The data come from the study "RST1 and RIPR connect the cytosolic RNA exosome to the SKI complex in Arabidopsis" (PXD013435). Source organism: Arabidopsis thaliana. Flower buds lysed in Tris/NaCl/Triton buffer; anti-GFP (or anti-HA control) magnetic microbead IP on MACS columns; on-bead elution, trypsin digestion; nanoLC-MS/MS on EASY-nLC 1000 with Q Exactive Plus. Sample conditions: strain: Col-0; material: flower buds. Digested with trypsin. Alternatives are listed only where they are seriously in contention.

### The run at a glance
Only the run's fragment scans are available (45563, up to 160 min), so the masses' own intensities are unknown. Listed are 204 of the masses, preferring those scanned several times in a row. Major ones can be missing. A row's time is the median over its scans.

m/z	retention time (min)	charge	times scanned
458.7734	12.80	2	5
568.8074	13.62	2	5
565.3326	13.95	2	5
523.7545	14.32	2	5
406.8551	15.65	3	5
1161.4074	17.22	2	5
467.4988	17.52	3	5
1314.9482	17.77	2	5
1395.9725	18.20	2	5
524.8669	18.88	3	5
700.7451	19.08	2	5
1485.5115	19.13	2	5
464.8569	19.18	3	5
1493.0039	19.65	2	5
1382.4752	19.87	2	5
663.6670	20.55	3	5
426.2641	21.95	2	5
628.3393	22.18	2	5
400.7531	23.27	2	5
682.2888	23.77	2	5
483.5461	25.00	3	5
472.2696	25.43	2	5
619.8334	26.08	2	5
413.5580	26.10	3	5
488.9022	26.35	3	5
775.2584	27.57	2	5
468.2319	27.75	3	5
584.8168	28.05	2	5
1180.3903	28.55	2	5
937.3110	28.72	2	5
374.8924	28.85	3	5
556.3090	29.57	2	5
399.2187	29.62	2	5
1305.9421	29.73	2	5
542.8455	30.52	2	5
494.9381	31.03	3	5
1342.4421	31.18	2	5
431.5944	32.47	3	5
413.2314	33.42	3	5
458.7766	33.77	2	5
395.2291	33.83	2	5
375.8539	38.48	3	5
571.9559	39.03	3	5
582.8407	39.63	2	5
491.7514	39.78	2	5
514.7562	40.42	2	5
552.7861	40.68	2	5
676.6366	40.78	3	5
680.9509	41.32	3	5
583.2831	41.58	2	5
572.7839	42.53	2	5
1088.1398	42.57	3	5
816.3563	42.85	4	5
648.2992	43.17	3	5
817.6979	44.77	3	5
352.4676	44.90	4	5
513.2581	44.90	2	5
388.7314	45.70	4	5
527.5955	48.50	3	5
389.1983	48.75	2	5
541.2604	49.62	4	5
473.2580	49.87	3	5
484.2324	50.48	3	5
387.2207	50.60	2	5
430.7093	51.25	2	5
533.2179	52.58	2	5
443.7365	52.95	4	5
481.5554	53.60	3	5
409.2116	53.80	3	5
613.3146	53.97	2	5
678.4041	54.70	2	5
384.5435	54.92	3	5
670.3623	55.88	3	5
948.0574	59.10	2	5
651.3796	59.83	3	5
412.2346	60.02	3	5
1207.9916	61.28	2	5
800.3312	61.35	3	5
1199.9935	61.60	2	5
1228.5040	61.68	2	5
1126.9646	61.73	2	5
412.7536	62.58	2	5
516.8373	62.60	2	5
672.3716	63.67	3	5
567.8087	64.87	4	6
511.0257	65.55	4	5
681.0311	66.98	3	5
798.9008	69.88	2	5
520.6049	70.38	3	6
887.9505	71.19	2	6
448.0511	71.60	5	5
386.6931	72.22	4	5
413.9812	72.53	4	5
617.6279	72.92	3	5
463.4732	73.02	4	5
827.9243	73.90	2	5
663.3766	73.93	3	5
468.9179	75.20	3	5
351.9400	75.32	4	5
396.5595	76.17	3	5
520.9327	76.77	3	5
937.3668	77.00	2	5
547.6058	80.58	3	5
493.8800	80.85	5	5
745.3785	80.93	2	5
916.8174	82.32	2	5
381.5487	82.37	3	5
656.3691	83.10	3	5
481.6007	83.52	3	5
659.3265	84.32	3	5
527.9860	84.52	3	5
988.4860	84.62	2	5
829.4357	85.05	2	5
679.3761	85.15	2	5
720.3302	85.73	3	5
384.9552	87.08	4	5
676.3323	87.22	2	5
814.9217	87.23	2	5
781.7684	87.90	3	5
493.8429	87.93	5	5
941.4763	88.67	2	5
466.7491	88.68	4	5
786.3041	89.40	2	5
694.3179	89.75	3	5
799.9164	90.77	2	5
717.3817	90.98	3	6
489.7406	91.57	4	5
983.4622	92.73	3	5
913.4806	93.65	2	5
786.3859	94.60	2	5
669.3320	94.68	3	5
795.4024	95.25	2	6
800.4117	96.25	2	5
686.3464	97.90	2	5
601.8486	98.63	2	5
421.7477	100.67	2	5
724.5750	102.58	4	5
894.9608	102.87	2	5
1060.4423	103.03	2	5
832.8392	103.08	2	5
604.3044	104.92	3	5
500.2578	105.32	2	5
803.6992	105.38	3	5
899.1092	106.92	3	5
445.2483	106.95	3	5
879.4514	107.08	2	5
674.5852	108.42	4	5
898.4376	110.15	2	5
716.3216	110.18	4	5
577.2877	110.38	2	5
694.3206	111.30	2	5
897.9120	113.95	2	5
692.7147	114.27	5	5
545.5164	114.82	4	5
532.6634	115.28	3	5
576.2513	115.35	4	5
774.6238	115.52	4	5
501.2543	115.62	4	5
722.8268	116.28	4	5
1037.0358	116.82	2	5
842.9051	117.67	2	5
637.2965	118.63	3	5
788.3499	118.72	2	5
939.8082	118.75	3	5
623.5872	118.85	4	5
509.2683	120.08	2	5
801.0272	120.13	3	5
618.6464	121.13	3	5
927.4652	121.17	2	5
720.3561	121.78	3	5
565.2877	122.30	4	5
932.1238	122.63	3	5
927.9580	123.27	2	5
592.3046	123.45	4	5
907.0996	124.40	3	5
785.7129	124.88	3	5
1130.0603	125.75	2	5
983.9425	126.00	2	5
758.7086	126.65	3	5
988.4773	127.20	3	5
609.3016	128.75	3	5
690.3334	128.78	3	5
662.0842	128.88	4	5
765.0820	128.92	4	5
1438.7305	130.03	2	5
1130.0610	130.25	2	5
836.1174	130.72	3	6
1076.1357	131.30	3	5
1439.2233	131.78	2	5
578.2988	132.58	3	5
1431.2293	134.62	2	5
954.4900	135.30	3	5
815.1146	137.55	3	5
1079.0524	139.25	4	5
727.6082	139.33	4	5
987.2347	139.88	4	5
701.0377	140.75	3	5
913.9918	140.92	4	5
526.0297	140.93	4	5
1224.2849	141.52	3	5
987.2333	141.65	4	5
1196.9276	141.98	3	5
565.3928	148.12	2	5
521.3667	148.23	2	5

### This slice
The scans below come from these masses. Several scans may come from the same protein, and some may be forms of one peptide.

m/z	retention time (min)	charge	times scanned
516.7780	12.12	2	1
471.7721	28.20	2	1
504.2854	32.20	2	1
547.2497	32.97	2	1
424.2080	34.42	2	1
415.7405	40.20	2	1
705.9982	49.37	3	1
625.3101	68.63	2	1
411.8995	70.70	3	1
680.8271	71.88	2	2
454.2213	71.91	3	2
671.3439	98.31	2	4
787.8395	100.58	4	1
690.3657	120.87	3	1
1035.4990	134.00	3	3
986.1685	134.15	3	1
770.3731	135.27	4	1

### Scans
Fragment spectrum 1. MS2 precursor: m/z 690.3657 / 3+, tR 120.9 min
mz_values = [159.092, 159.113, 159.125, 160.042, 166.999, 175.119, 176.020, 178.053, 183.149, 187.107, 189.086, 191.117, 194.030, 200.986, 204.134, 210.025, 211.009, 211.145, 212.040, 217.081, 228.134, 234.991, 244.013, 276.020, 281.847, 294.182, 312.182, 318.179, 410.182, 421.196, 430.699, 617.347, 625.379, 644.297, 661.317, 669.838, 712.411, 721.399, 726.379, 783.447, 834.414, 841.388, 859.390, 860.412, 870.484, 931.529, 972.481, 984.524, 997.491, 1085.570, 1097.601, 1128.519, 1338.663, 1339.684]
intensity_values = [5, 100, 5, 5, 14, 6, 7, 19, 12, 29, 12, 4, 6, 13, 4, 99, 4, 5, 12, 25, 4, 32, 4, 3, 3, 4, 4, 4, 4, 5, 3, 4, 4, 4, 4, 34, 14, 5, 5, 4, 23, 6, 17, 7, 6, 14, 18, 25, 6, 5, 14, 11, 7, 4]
Top hit: ATREDAQSIINSASSLLHR (99%)
From: Phosphoinositide phospholipase C 2 (PLC2, Q39033)
Ions assigned: 984.524 y9 | 972.481 b9 | 859.390 b8 | 712.411 y6 | 1097.601 y10 | 841.388 b8-H2O | 870.484 y8 | 175.119 y1 | 421.196 b8-H2O²⁺ | 1085.570 b10 | 783.447 y7 | 1339.684 b13-H2O | 625.379 y5 | 644.297 b6 | 312.182 y2

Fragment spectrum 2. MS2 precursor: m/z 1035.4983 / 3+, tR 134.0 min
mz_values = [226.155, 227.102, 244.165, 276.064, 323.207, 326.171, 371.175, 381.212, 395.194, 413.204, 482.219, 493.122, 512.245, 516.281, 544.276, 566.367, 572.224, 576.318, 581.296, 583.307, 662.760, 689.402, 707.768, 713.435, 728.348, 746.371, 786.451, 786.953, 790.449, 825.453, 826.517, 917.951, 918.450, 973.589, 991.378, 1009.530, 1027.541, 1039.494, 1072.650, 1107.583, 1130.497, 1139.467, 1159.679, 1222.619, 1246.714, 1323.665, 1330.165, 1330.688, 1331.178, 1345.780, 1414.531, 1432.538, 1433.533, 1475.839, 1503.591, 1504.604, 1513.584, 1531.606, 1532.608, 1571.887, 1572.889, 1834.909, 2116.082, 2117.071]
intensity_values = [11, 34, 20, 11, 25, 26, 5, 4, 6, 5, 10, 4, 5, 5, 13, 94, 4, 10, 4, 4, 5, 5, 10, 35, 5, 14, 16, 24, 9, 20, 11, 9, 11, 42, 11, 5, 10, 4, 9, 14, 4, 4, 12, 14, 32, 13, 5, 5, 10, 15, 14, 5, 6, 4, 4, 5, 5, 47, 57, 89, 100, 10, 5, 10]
Top hit: no peptide assigned

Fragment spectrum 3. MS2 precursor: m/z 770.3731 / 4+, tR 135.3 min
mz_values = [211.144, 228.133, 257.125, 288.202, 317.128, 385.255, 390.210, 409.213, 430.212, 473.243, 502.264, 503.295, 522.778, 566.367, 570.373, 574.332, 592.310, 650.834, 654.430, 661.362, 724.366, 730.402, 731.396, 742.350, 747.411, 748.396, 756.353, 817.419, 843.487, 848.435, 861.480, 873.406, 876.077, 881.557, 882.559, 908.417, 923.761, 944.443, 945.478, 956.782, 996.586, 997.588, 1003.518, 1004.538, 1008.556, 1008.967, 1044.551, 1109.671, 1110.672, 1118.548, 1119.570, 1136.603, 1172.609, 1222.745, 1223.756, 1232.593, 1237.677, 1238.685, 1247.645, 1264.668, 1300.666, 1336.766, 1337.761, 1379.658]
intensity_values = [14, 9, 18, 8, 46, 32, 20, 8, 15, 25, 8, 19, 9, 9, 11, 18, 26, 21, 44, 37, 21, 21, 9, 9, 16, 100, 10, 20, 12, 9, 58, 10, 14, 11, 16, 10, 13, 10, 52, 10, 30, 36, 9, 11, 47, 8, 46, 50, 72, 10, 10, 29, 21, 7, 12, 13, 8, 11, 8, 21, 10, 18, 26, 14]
Top hit: IPVGSPFDHLEAASFMFNDC[+57.0215]LC[+57.0215]GKPLR (90%)
From: Leucine-rich repeat-containing N-terminal plant-type domain-containing protein (AN1_LOCUS13511, A0A654F948)
Ions assigned: 385.255 y3 | 730.402 y6 | 1379.658 y11 | 211.144 b2 | 1232.593 y10 | 923.761 y24³⁺ | 843.487 y7 | 570.373 y5 | 1118.548 y9 | 908.417 y15²⁺ | 956.782 y25³⁺ | 1003.518 y8 | 288.202 y2 | 502.264 y8²⁺

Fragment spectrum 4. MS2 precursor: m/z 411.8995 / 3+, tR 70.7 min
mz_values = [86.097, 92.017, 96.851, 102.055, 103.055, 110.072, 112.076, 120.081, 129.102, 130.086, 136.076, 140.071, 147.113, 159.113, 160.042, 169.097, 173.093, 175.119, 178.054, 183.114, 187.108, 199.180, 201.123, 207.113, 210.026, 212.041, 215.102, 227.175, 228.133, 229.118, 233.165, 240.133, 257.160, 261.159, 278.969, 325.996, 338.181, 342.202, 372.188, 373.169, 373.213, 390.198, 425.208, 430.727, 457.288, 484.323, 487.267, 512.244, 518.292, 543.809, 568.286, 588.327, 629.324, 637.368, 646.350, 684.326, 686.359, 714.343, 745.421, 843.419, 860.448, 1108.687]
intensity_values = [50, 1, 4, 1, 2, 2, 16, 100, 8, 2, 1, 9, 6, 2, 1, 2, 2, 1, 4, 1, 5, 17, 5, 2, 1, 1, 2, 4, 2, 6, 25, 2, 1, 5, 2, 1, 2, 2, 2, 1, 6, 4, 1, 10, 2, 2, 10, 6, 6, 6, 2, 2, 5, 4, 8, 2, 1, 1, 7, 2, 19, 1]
Top hit: FLIDVQKQDK (99%)
From: Phosphoinositide phospholipase C 2 (PLC2, Q39033) (or a close relative)
Ions assigned: 120.081 immonium F | 86.097 immonium L/I | 233.165 a2 | 860.448 y7 | 199.180 internal-LI-CO | 430.727 y7²⁺ | 487.267 y8²⁺ | 129.102 y1-H2O | 646.350 y5 | 745.421 y6 | 373.213 y6²⁺ | 518.292 y4 | 229.118 internal-ID | 543.809 y9²⁺ | 147.113 y1 | 201.123 internal-ID-CO | 187.108 internal-DV-CO | 629.324 y5-NH3 | 261.159 b2 | 227.175 internal-LI | 390.198 y3 | 342.202 internal-LID | 843.419 y7-NH3 | 130.086 y1-NH3 | 215.102 internal-DV | 228.133 internal-VQ | 372.188 y3-H2O | 373.169 y3-NH3 | 257.160 internal-QK

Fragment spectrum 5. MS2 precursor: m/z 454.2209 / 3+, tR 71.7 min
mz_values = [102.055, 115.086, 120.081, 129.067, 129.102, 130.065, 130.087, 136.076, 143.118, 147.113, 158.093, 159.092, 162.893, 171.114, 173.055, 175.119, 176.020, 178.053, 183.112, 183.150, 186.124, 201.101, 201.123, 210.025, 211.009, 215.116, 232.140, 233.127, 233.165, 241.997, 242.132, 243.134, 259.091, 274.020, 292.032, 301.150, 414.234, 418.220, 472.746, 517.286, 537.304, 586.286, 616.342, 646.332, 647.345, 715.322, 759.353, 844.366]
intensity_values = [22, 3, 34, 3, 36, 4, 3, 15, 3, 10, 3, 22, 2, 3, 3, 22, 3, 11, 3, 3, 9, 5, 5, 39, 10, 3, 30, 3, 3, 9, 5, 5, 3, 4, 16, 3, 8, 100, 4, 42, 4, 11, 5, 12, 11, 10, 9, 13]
Top hit: GKDLGDEEVWGR (99%)
From: Phosphoinositide phospholipase C 2 (PLC2, Q39033)
Ions assigned: 418.220 y3 | 517.286 y4 | 232.140 y2 | 102.055 immonium E | 175.119 y1 | 159.092 immonium W | 844.366 b8 | 646.332 y5 | 586.286 b6 | 715.322 b7 | 186.124 b2 | 414.234 b4 | 201.101 y3-NH3²⁺ | 143.118 internal-LG-CO | 301.150 b3 | 173.055 internal-GD | 259.091 internal-EE | 171.114 internal-LG | 215.116 y2-NH3 | 158.093 y1-NH3

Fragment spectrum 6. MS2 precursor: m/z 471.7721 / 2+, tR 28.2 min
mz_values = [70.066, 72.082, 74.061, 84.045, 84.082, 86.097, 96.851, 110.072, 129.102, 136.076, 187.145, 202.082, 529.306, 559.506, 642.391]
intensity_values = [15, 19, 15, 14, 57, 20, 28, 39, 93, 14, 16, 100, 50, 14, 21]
Top hit: SNVLERPK (90%)
From: Arabinanase/levansucrase/invertase (At5g67540, A0A1P8BDH2)
Ions assigned: 202.082 b2 | 129.102 y1-H2O | 84.082 immonium K-NH3 | 529.306 y4 | 642.391 y5 | 86.097 immonium L/I | 72.082 immonium V | 70.066 immonium P | 84.045 immonium E-H2O

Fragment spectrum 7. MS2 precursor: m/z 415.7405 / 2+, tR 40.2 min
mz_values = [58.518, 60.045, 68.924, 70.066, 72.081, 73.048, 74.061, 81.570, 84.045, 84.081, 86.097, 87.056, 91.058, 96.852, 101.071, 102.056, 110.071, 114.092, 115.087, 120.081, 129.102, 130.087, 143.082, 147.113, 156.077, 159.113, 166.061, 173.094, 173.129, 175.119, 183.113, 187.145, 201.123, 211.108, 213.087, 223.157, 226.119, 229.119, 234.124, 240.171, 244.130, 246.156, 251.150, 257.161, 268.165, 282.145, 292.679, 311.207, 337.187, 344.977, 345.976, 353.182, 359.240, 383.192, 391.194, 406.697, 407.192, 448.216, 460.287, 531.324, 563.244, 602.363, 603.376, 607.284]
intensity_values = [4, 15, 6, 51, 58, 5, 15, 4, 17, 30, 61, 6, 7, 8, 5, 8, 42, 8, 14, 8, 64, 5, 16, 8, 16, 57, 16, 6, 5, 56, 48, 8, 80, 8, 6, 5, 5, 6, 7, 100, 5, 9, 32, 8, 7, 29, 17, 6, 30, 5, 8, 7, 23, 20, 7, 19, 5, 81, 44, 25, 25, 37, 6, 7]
Top hit: EVAATLAR (99%)
From: Prohibitin-4, mitochondrial (PHB4, Q9LK25)
Ions assigned: 201.123 a2 | 86.097 immonium L/I | 72.081 immonium V | 175.119 y1 | 460.287 y4 | 602.363 y6 | 282.145 b3-H2O | 531.324 y5 | 359.240 y3 | 84.045 immonium E-H2O | 292.679 y6-H2O²⁺ | 74.061 immonium T | 246.156 y2 | 211.108 b2-H2O | 257.161 y5-H2O²⁺ | 102.056 a1 | 353.182 b4-H2O | 229.119 b2 | 226.119 internal-AAT-H2O | 244.130 internal-AAT

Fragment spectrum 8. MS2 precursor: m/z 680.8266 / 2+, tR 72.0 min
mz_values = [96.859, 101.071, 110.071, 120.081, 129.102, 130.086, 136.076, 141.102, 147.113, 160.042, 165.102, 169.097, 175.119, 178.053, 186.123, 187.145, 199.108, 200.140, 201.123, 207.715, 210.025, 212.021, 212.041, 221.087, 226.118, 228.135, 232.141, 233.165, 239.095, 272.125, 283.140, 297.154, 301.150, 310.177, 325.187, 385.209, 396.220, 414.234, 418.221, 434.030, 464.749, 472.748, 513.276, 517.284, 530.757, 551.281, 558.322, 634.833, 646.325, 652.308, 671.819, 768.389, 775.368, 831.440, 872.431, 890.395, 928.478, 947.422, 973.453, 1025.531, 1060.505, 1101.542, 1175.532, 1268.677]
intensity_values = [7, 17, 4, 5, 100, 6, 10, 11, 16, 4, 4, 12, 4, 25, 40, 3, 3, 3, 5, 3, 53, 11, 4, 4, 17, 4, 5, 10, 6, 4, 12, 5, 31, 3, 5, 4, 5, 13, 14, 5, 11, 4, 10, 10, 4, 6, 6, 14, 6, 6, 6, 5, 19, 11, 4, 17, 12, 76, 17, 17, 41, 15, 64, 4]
Same neutral mass as scan 5, at another charge and at about the same time. Shared peaks include scan 5's b2, b3, b4, y1, y2, y3, y4 and y5.
Top hit: GKDLGDEEVWGR (99%)
From: Phosphoinositide phospholipase C 2 (PLC2, Q39033)
Ions assigned: 947.422 y8 | 1175.532 y10 | 1060.505 y9 | 186.123 b2 | 301.150 b3 | 775.368 y6 | 890.395 y7 | 418.221 y3 | 414.234 b4 | 169.097 b2-NH3 | 283.140 b3-H2O | 517.284 y4 | 646.325 y5 | 652.308 y11²⁺ | 671.819 prec-H2O²⁺ | 396.220 b4-H2O | 232.141 y2 | 175.119 y1 | 530.757 y9²⁺

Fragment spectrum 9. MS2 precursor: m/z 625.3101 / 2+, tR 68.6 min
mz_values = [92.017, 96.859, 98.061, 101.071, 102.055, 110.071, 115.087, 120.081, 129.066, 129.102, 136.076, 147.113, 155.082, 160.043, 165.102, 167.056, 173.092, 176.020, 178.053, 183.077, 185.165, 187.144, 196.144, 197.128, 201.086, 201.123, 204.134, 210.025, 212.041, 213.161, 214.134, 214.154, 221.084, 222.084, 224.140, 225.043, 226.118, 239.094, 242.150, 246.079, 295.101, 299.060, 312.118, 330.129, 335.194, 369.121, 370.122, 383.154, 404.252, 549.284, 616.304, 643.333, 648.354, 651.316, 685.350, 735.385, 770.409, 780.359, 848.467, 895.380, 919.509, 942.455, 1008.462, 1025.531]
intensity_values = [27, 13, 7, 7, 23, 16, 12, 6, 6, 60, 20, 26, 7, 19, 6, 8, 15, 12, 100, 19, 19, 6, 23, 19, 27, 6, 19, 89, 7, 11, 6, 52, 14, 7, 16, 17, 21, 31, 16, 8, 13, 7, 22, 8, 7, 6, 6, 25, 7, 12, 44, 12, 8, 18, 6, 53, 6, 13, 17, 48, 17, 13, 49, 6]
Top hit: QIIDESC[+57.0215]SLGK (99%)
From: Protein EXORDIUM (EXO, Q9ZPE7)
Ions assigned: 129.102 y1-H2O | 214.154 a2 | 1008.462 y9 | 895.380 y8 | 616.304 prec-H2O²⁺ | 147.113 y1 | 102.055 immonium E | 204.134 y2 | 651.316 y6 | 242.150 b2 | 224.140 b2-H2O | 780.359 y7 | 404.252 y4 | 101.071 a1

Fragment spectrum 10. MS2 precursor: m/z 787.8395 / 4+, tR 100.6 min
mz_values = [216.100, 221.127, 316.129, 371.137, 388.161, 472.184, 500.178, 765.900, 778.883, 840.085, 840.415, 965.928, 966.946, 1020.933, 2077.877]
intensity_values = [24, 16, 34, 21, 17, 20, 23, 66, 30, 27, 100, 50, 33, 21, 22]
Top hit: no confident match

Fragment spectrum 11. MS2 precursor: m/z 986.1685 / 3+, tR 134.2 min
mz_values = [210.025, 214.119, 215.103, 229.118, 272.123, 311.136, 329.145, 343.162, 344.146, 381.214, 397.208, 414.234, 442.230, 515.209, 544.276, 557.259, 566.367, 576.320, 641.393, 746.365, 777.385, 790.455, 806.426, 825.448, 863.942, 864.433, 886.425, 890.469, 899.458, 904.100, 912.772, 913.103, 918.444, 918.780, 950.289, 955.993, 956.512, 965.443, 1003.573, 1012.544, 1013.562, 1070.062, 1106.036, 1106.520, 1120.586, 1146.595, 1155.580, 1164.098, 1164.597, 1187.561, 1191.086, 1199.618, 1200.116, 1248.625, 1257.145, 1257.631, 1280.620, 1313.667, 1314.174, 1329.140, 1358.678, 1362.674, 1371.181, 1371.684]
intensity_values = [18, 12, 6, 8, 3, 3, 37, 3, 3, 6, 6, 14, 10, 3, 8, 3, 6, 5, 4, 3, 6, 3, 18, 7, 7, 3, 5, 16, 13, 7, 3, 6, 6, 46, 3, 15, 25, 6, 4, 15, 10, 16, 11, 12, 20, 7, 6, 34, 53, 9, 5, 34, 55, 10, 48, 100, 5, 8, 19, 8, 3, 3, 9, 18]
Top hit: GGVDIDASTDILADEALLNDEARQPLSR via the M+2 peak (90%)
From: Cellulose synthase A catalytic subunit 3 [UDP-forming] (CESA3, Q941L0)
Ions assigned: 1200.116 y22²⁺ M+1 | 1164.597 y21²⁺ M+1 | 1257.145 y23²⁺ | 329.145 b4 | 1164.098 y21²⁺ | 1199.618 y22²⁺ | 1120.586 y20²⁺ | 1314.174 y24²⁺ M+1 | 1371.684 y25²⁺ M+1 | 806.426 y14²⁺ | 1070.062 y19²⁺ | 1012.544 y18²⁺ | 955.993 y17²⁺ | 414.234 a5 | 899.458 y16²⁺ | 214.119 b3 | 442.230 b5 | 1248.625 y23-NH3²⁺ | 1371.181 y25²⁺ | 1313.667 y24²⁺ | 229.118 internal-DI | 863.942 y15²⁺ | 215.103 internal-VD | 1155.580 y21-NH3²⁺ | 344.146 internal-DID | 557.259 b6 | 343.162 internal-LND | 311.136 b4-H2O | 1362.674 y25-NH3²⁺ | 272.123 internal-GVD

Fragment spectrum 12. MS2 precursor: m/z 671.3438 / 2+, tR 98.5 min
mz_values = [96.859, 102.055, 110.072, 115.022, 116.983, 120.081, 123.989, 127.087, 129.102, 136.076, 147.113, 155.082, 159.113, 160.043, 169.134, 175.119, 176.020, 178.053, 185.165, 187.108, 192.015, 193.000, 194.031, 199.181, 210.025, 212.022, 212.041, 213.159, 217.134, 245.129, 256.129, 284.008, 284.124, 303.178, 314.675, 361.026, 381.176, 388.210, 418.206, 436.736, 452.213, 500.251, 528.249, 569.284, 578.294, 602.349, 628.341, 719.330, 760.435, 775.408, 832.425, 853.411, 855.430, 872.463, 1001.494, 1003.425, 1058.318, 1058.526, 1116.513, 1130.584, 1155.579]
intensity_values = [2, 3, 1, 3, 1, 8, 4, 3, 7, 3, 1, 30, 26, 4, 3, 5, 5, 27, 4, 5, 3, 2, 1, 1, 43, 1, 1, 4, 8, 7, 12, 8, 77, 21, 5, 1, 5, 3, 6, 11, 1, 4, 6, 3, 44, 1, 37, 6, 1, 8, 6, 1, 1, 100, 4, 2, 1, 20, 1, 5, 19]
Top hit: SVPGEPFPLDGAR (99%)
From: Expressed protein (At2g44640, O80503)
Ions assigned: 872.463 y8 | 284.124 internal-PGE | 578.294 y11²⁺ | 628.341 y6 | 155.082 internal-PG | 159.113 a2 | 303.178 y3 | 1058.526 y10 | 1155.579 y11 | 436.736 y8²⁺ | 120.081 immonium F | 217.134 internal-PF-CO | 775.408 y7 | 245.129 internal-PF | 528.249 internal-PGEPF | 418.206 y4 | 175.119 y1 | 187.108 b2 | 314.675 y6²⁺ | 381.176 internal-PGEP | 127.087 internal-PG-CO | 102.055 immonium E | 388.210 y7²⁺ | 569.284 y11-H2O²⁺ | 855.430 y8-NH3 | 452.213 b5-H2O

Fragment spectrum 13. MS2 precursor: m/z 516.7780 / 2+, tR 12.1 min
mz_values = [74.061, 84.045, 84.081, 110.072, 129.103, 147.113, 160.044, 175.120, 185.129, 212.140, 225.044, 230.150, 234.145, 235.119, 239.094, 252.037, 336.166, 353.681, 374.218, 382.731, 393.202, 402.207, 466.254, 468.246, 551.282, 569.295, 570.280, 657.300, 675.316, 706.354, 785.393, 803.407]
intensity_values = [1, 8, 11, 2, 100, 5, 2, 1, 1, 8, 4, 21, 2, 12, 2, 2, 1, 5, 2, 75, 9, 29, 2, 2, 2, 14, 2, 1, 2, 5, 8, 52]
Top hit: TKPHTFSSK (99%)
From: Prohibitin-4, mitochondrial (PHB4, Q9LK25)
Ions assigned: 129.103 y1-H2O | 803.407 y7 | 402.207 y7²⁺ | 230.150 b2 | 569.295 y5 | 235.119 internal-PH | 84.081 immonium K-NH3 | 393.202 y7-H2O²⁺ | 785.393 y7-H2O | 212.140 b2-H2O | 353.681 y6²⁺ | 706.354 y6 | 147.113 y1 | 468.246 y4 | 466.254 y8²⁺ | 551.282 y5-H2O | 110.072 immonium H | 234.145 y2 | 336.166 internal-PHT | 657.300 internal-PHTFSS | 74.061 a1

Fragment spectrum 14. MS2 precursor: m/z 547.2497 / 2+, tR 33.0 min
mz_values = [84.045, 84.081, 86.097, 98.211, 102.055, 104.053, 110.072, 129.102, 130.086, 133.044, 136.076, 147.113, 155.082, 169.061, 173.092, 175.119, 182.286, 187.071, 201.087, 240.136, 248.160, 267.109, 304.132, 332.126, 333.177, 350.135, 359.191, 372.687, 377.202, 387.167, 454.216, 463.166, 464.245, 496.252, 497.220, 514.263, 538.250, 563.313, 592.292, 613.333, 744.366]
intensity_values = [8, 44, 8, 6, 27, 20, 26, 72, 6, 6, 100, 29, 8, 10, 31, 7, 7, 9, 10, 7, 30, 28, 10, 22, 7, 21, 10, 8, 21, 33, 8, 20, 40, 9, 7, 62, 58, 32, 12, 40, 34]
Top hit: EGYMVHETK (90%)
From: Glycerol-3-phosphate 2-O-acyltransferase 4 (GPAT4, Q9LMM0)
Ions assigned: 136.076 immonium Y | 129.102 y1-H2O | 514.263 y4 | 538.250 prec-H2O²⁺ | 84.081 immonium K-NH3 | 613.333 y5 | 744.366 y6 | 248.160 y2 | 147.113 y1 | 267.109 internal-HE | 102.055 a1 | 110.072 immonium H | 332.126 b3-H2O | 350.135 b3 | 377.202 y3 | 463.166 b4-H2O | 104.053 immonium M | 169.061 b2-H2O | 359.191 y3-H2O | 496.252 y4-H2O | 187.071 b2 | 84.045 immonium E-H2O | 372.687 y6²⁺ | 454.216 y7²⁺ | 497.220 internal-MVHE | 130.086 y1-NH3

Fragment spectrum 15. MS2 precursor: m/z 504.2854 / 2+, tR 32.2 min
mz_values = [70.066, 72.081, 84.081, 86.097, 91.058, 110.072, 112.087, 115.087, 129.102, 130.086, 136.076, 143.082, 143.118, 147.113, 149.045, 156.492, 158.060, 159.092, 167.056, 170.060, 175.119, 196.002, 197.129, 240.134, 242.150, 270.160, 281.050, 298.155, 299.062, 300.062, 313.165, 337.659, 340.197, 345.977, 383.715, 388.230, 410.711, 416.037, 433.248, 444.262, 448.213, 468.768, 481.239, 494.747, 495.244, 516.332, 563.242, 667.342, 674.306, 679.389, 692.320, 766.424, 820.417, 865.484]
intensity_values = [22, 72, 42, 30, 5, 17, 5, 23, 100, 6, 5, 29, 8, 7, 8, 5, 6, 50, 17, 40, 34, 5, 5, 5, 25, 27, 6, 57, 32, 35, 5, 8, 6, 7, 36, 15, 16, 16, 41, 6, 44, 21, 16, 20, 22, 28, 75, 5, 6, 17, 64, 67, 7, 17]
Top hit: AAVSYKVNR (99%)
From: Expressed protein (At2g44640, O80503)
Ions assigned: 72.081 immonium V | 766.424 y6 | 84.081 immonium K-NH3 | 433.248 y7²⁺ | 383.715 y6²⁺ | 175.119 y1 | 143.082 b2 | 516.332 y4 | 242.150 b3 | 115.087 a2 | 468.768 y8²⁺ | 679.389 y5 | 865.484 y7 | 388.230 y3 | 340.197 y5²⁺ | 136.076 immonium Y | 112.087 immonium R-NH3

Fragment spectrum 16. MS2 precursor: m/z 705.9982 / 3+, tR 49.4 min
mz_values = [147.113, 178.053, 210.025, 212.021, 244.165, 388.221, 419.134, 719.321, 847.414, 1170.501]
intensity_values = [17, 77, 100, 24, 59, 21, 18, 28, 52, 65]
Top hit: [+42.0106]-AAVNRDNEEEVKTDDGSPK (90%)
From: hypothetical protein (AT9943_LOCUS19541, A0A7G2FAR3)
Ions assigned: 1170.501 b10 | 244.165 y2 | 847.414 y8 | 719.321 y7 | 388.221 y4 | 147.113 y1

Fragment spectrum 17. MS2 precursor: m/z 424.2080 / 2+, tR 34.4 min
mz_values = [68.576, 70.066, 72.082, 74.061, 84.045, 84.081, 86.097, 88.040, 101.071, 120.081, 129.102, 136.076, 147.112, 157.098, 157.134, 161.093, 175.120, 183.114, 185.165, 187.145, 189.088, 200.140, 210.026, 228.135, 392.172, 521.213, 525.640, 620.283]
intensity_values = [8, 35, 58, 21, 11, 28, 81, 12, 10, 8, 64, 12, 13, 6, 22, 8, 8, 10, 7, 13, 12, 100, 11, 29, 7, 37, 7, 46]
Top hit: NLVEC[+57.0215]GR (95%)
From: T19F6.7 protein (T19F6.7, O22978)
Ions assigned: 200.140 a2 | 86.097 immonium L/I | 72.082 immonium V | 620.283 y5 | 521.213 y4 | 228.135 b2 | 84.045 immonium E-H2O | 175.120 y1 | 392.172 y3

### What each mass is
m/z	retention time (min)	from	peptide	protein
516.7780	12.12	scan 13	TKPHTFSSK	PHB4
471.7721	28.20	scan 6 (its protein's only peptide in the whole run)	SNVLERPK	Arabinanase/levansucrase/invertase (A0A1P8BDH2) (rests on one peptide)
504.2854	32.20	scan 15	AAVSYKVNR	Expressed protein (O80503)
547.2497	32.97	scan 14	EGYMVHETK	GPAT4
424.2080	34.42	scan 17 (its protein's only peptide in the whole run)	NLVEC[+57.0215]GR	T19F6.7 (rests on one peptide)
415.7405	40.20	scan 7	EVAATLAR	PHB4
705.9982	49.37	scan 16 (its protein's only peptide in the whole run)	[+42.0106]-AAVNRDNEEEVKTDDGSPK	hypothetical protein (A0A7G2FAR3) (rests on one peptide)
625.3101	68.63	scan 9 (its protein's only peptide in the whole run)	QIIDESC[+57.0215]SLGK	EXO (rests on one peptide)
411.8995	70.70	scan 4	FLIDVQKQDK	PLC2 (or a close relative)
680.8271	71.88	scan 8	GKDLGDEEVWGR	PLC2
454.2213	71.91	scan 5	GKDLGDEEVWGR	PLC2
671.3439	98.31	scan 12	SVPGEPFPLDGAR	Expressed protein (O80503)
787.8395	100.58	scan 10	no label	-
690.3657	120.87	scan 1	ATREDAQSIINSASSLLHR	PLC2
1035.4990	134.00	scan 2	no label	-
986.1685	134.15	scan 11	GGVDIDASTDILADEALLNDEARQPLSR via the M+2 peak	CESA3
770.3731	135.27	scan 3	IPVGSPFDHLEAASFMFNDC[+57.0215]LC[+57.0215]GKPLR	Leucine-rich repeat-containing N-terminal plant-type domain-containing protein (A0A654F948)

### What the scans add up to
- Scans 1, 4, 5 and 8: 3 peptides of Phosphoinositide phospholipase C 2 (PLC2, Q39033). These scans cover residues 48-76 and 265-276 of its 581 residues. 1 of the peptides could also come from a close relative.
- Scans 7 and 13: 2 peptides of Prohibitin-4, mitochondrial (PHB4, Q9LK25). These scans cover residues 76-84 and 251-258 of its 279 residues.
- Scans 12 and 15: 2 peptides of Expressed protein (At2g44640, O80503). These scans cover residues 29-41 and 256-264 of its 451 residues.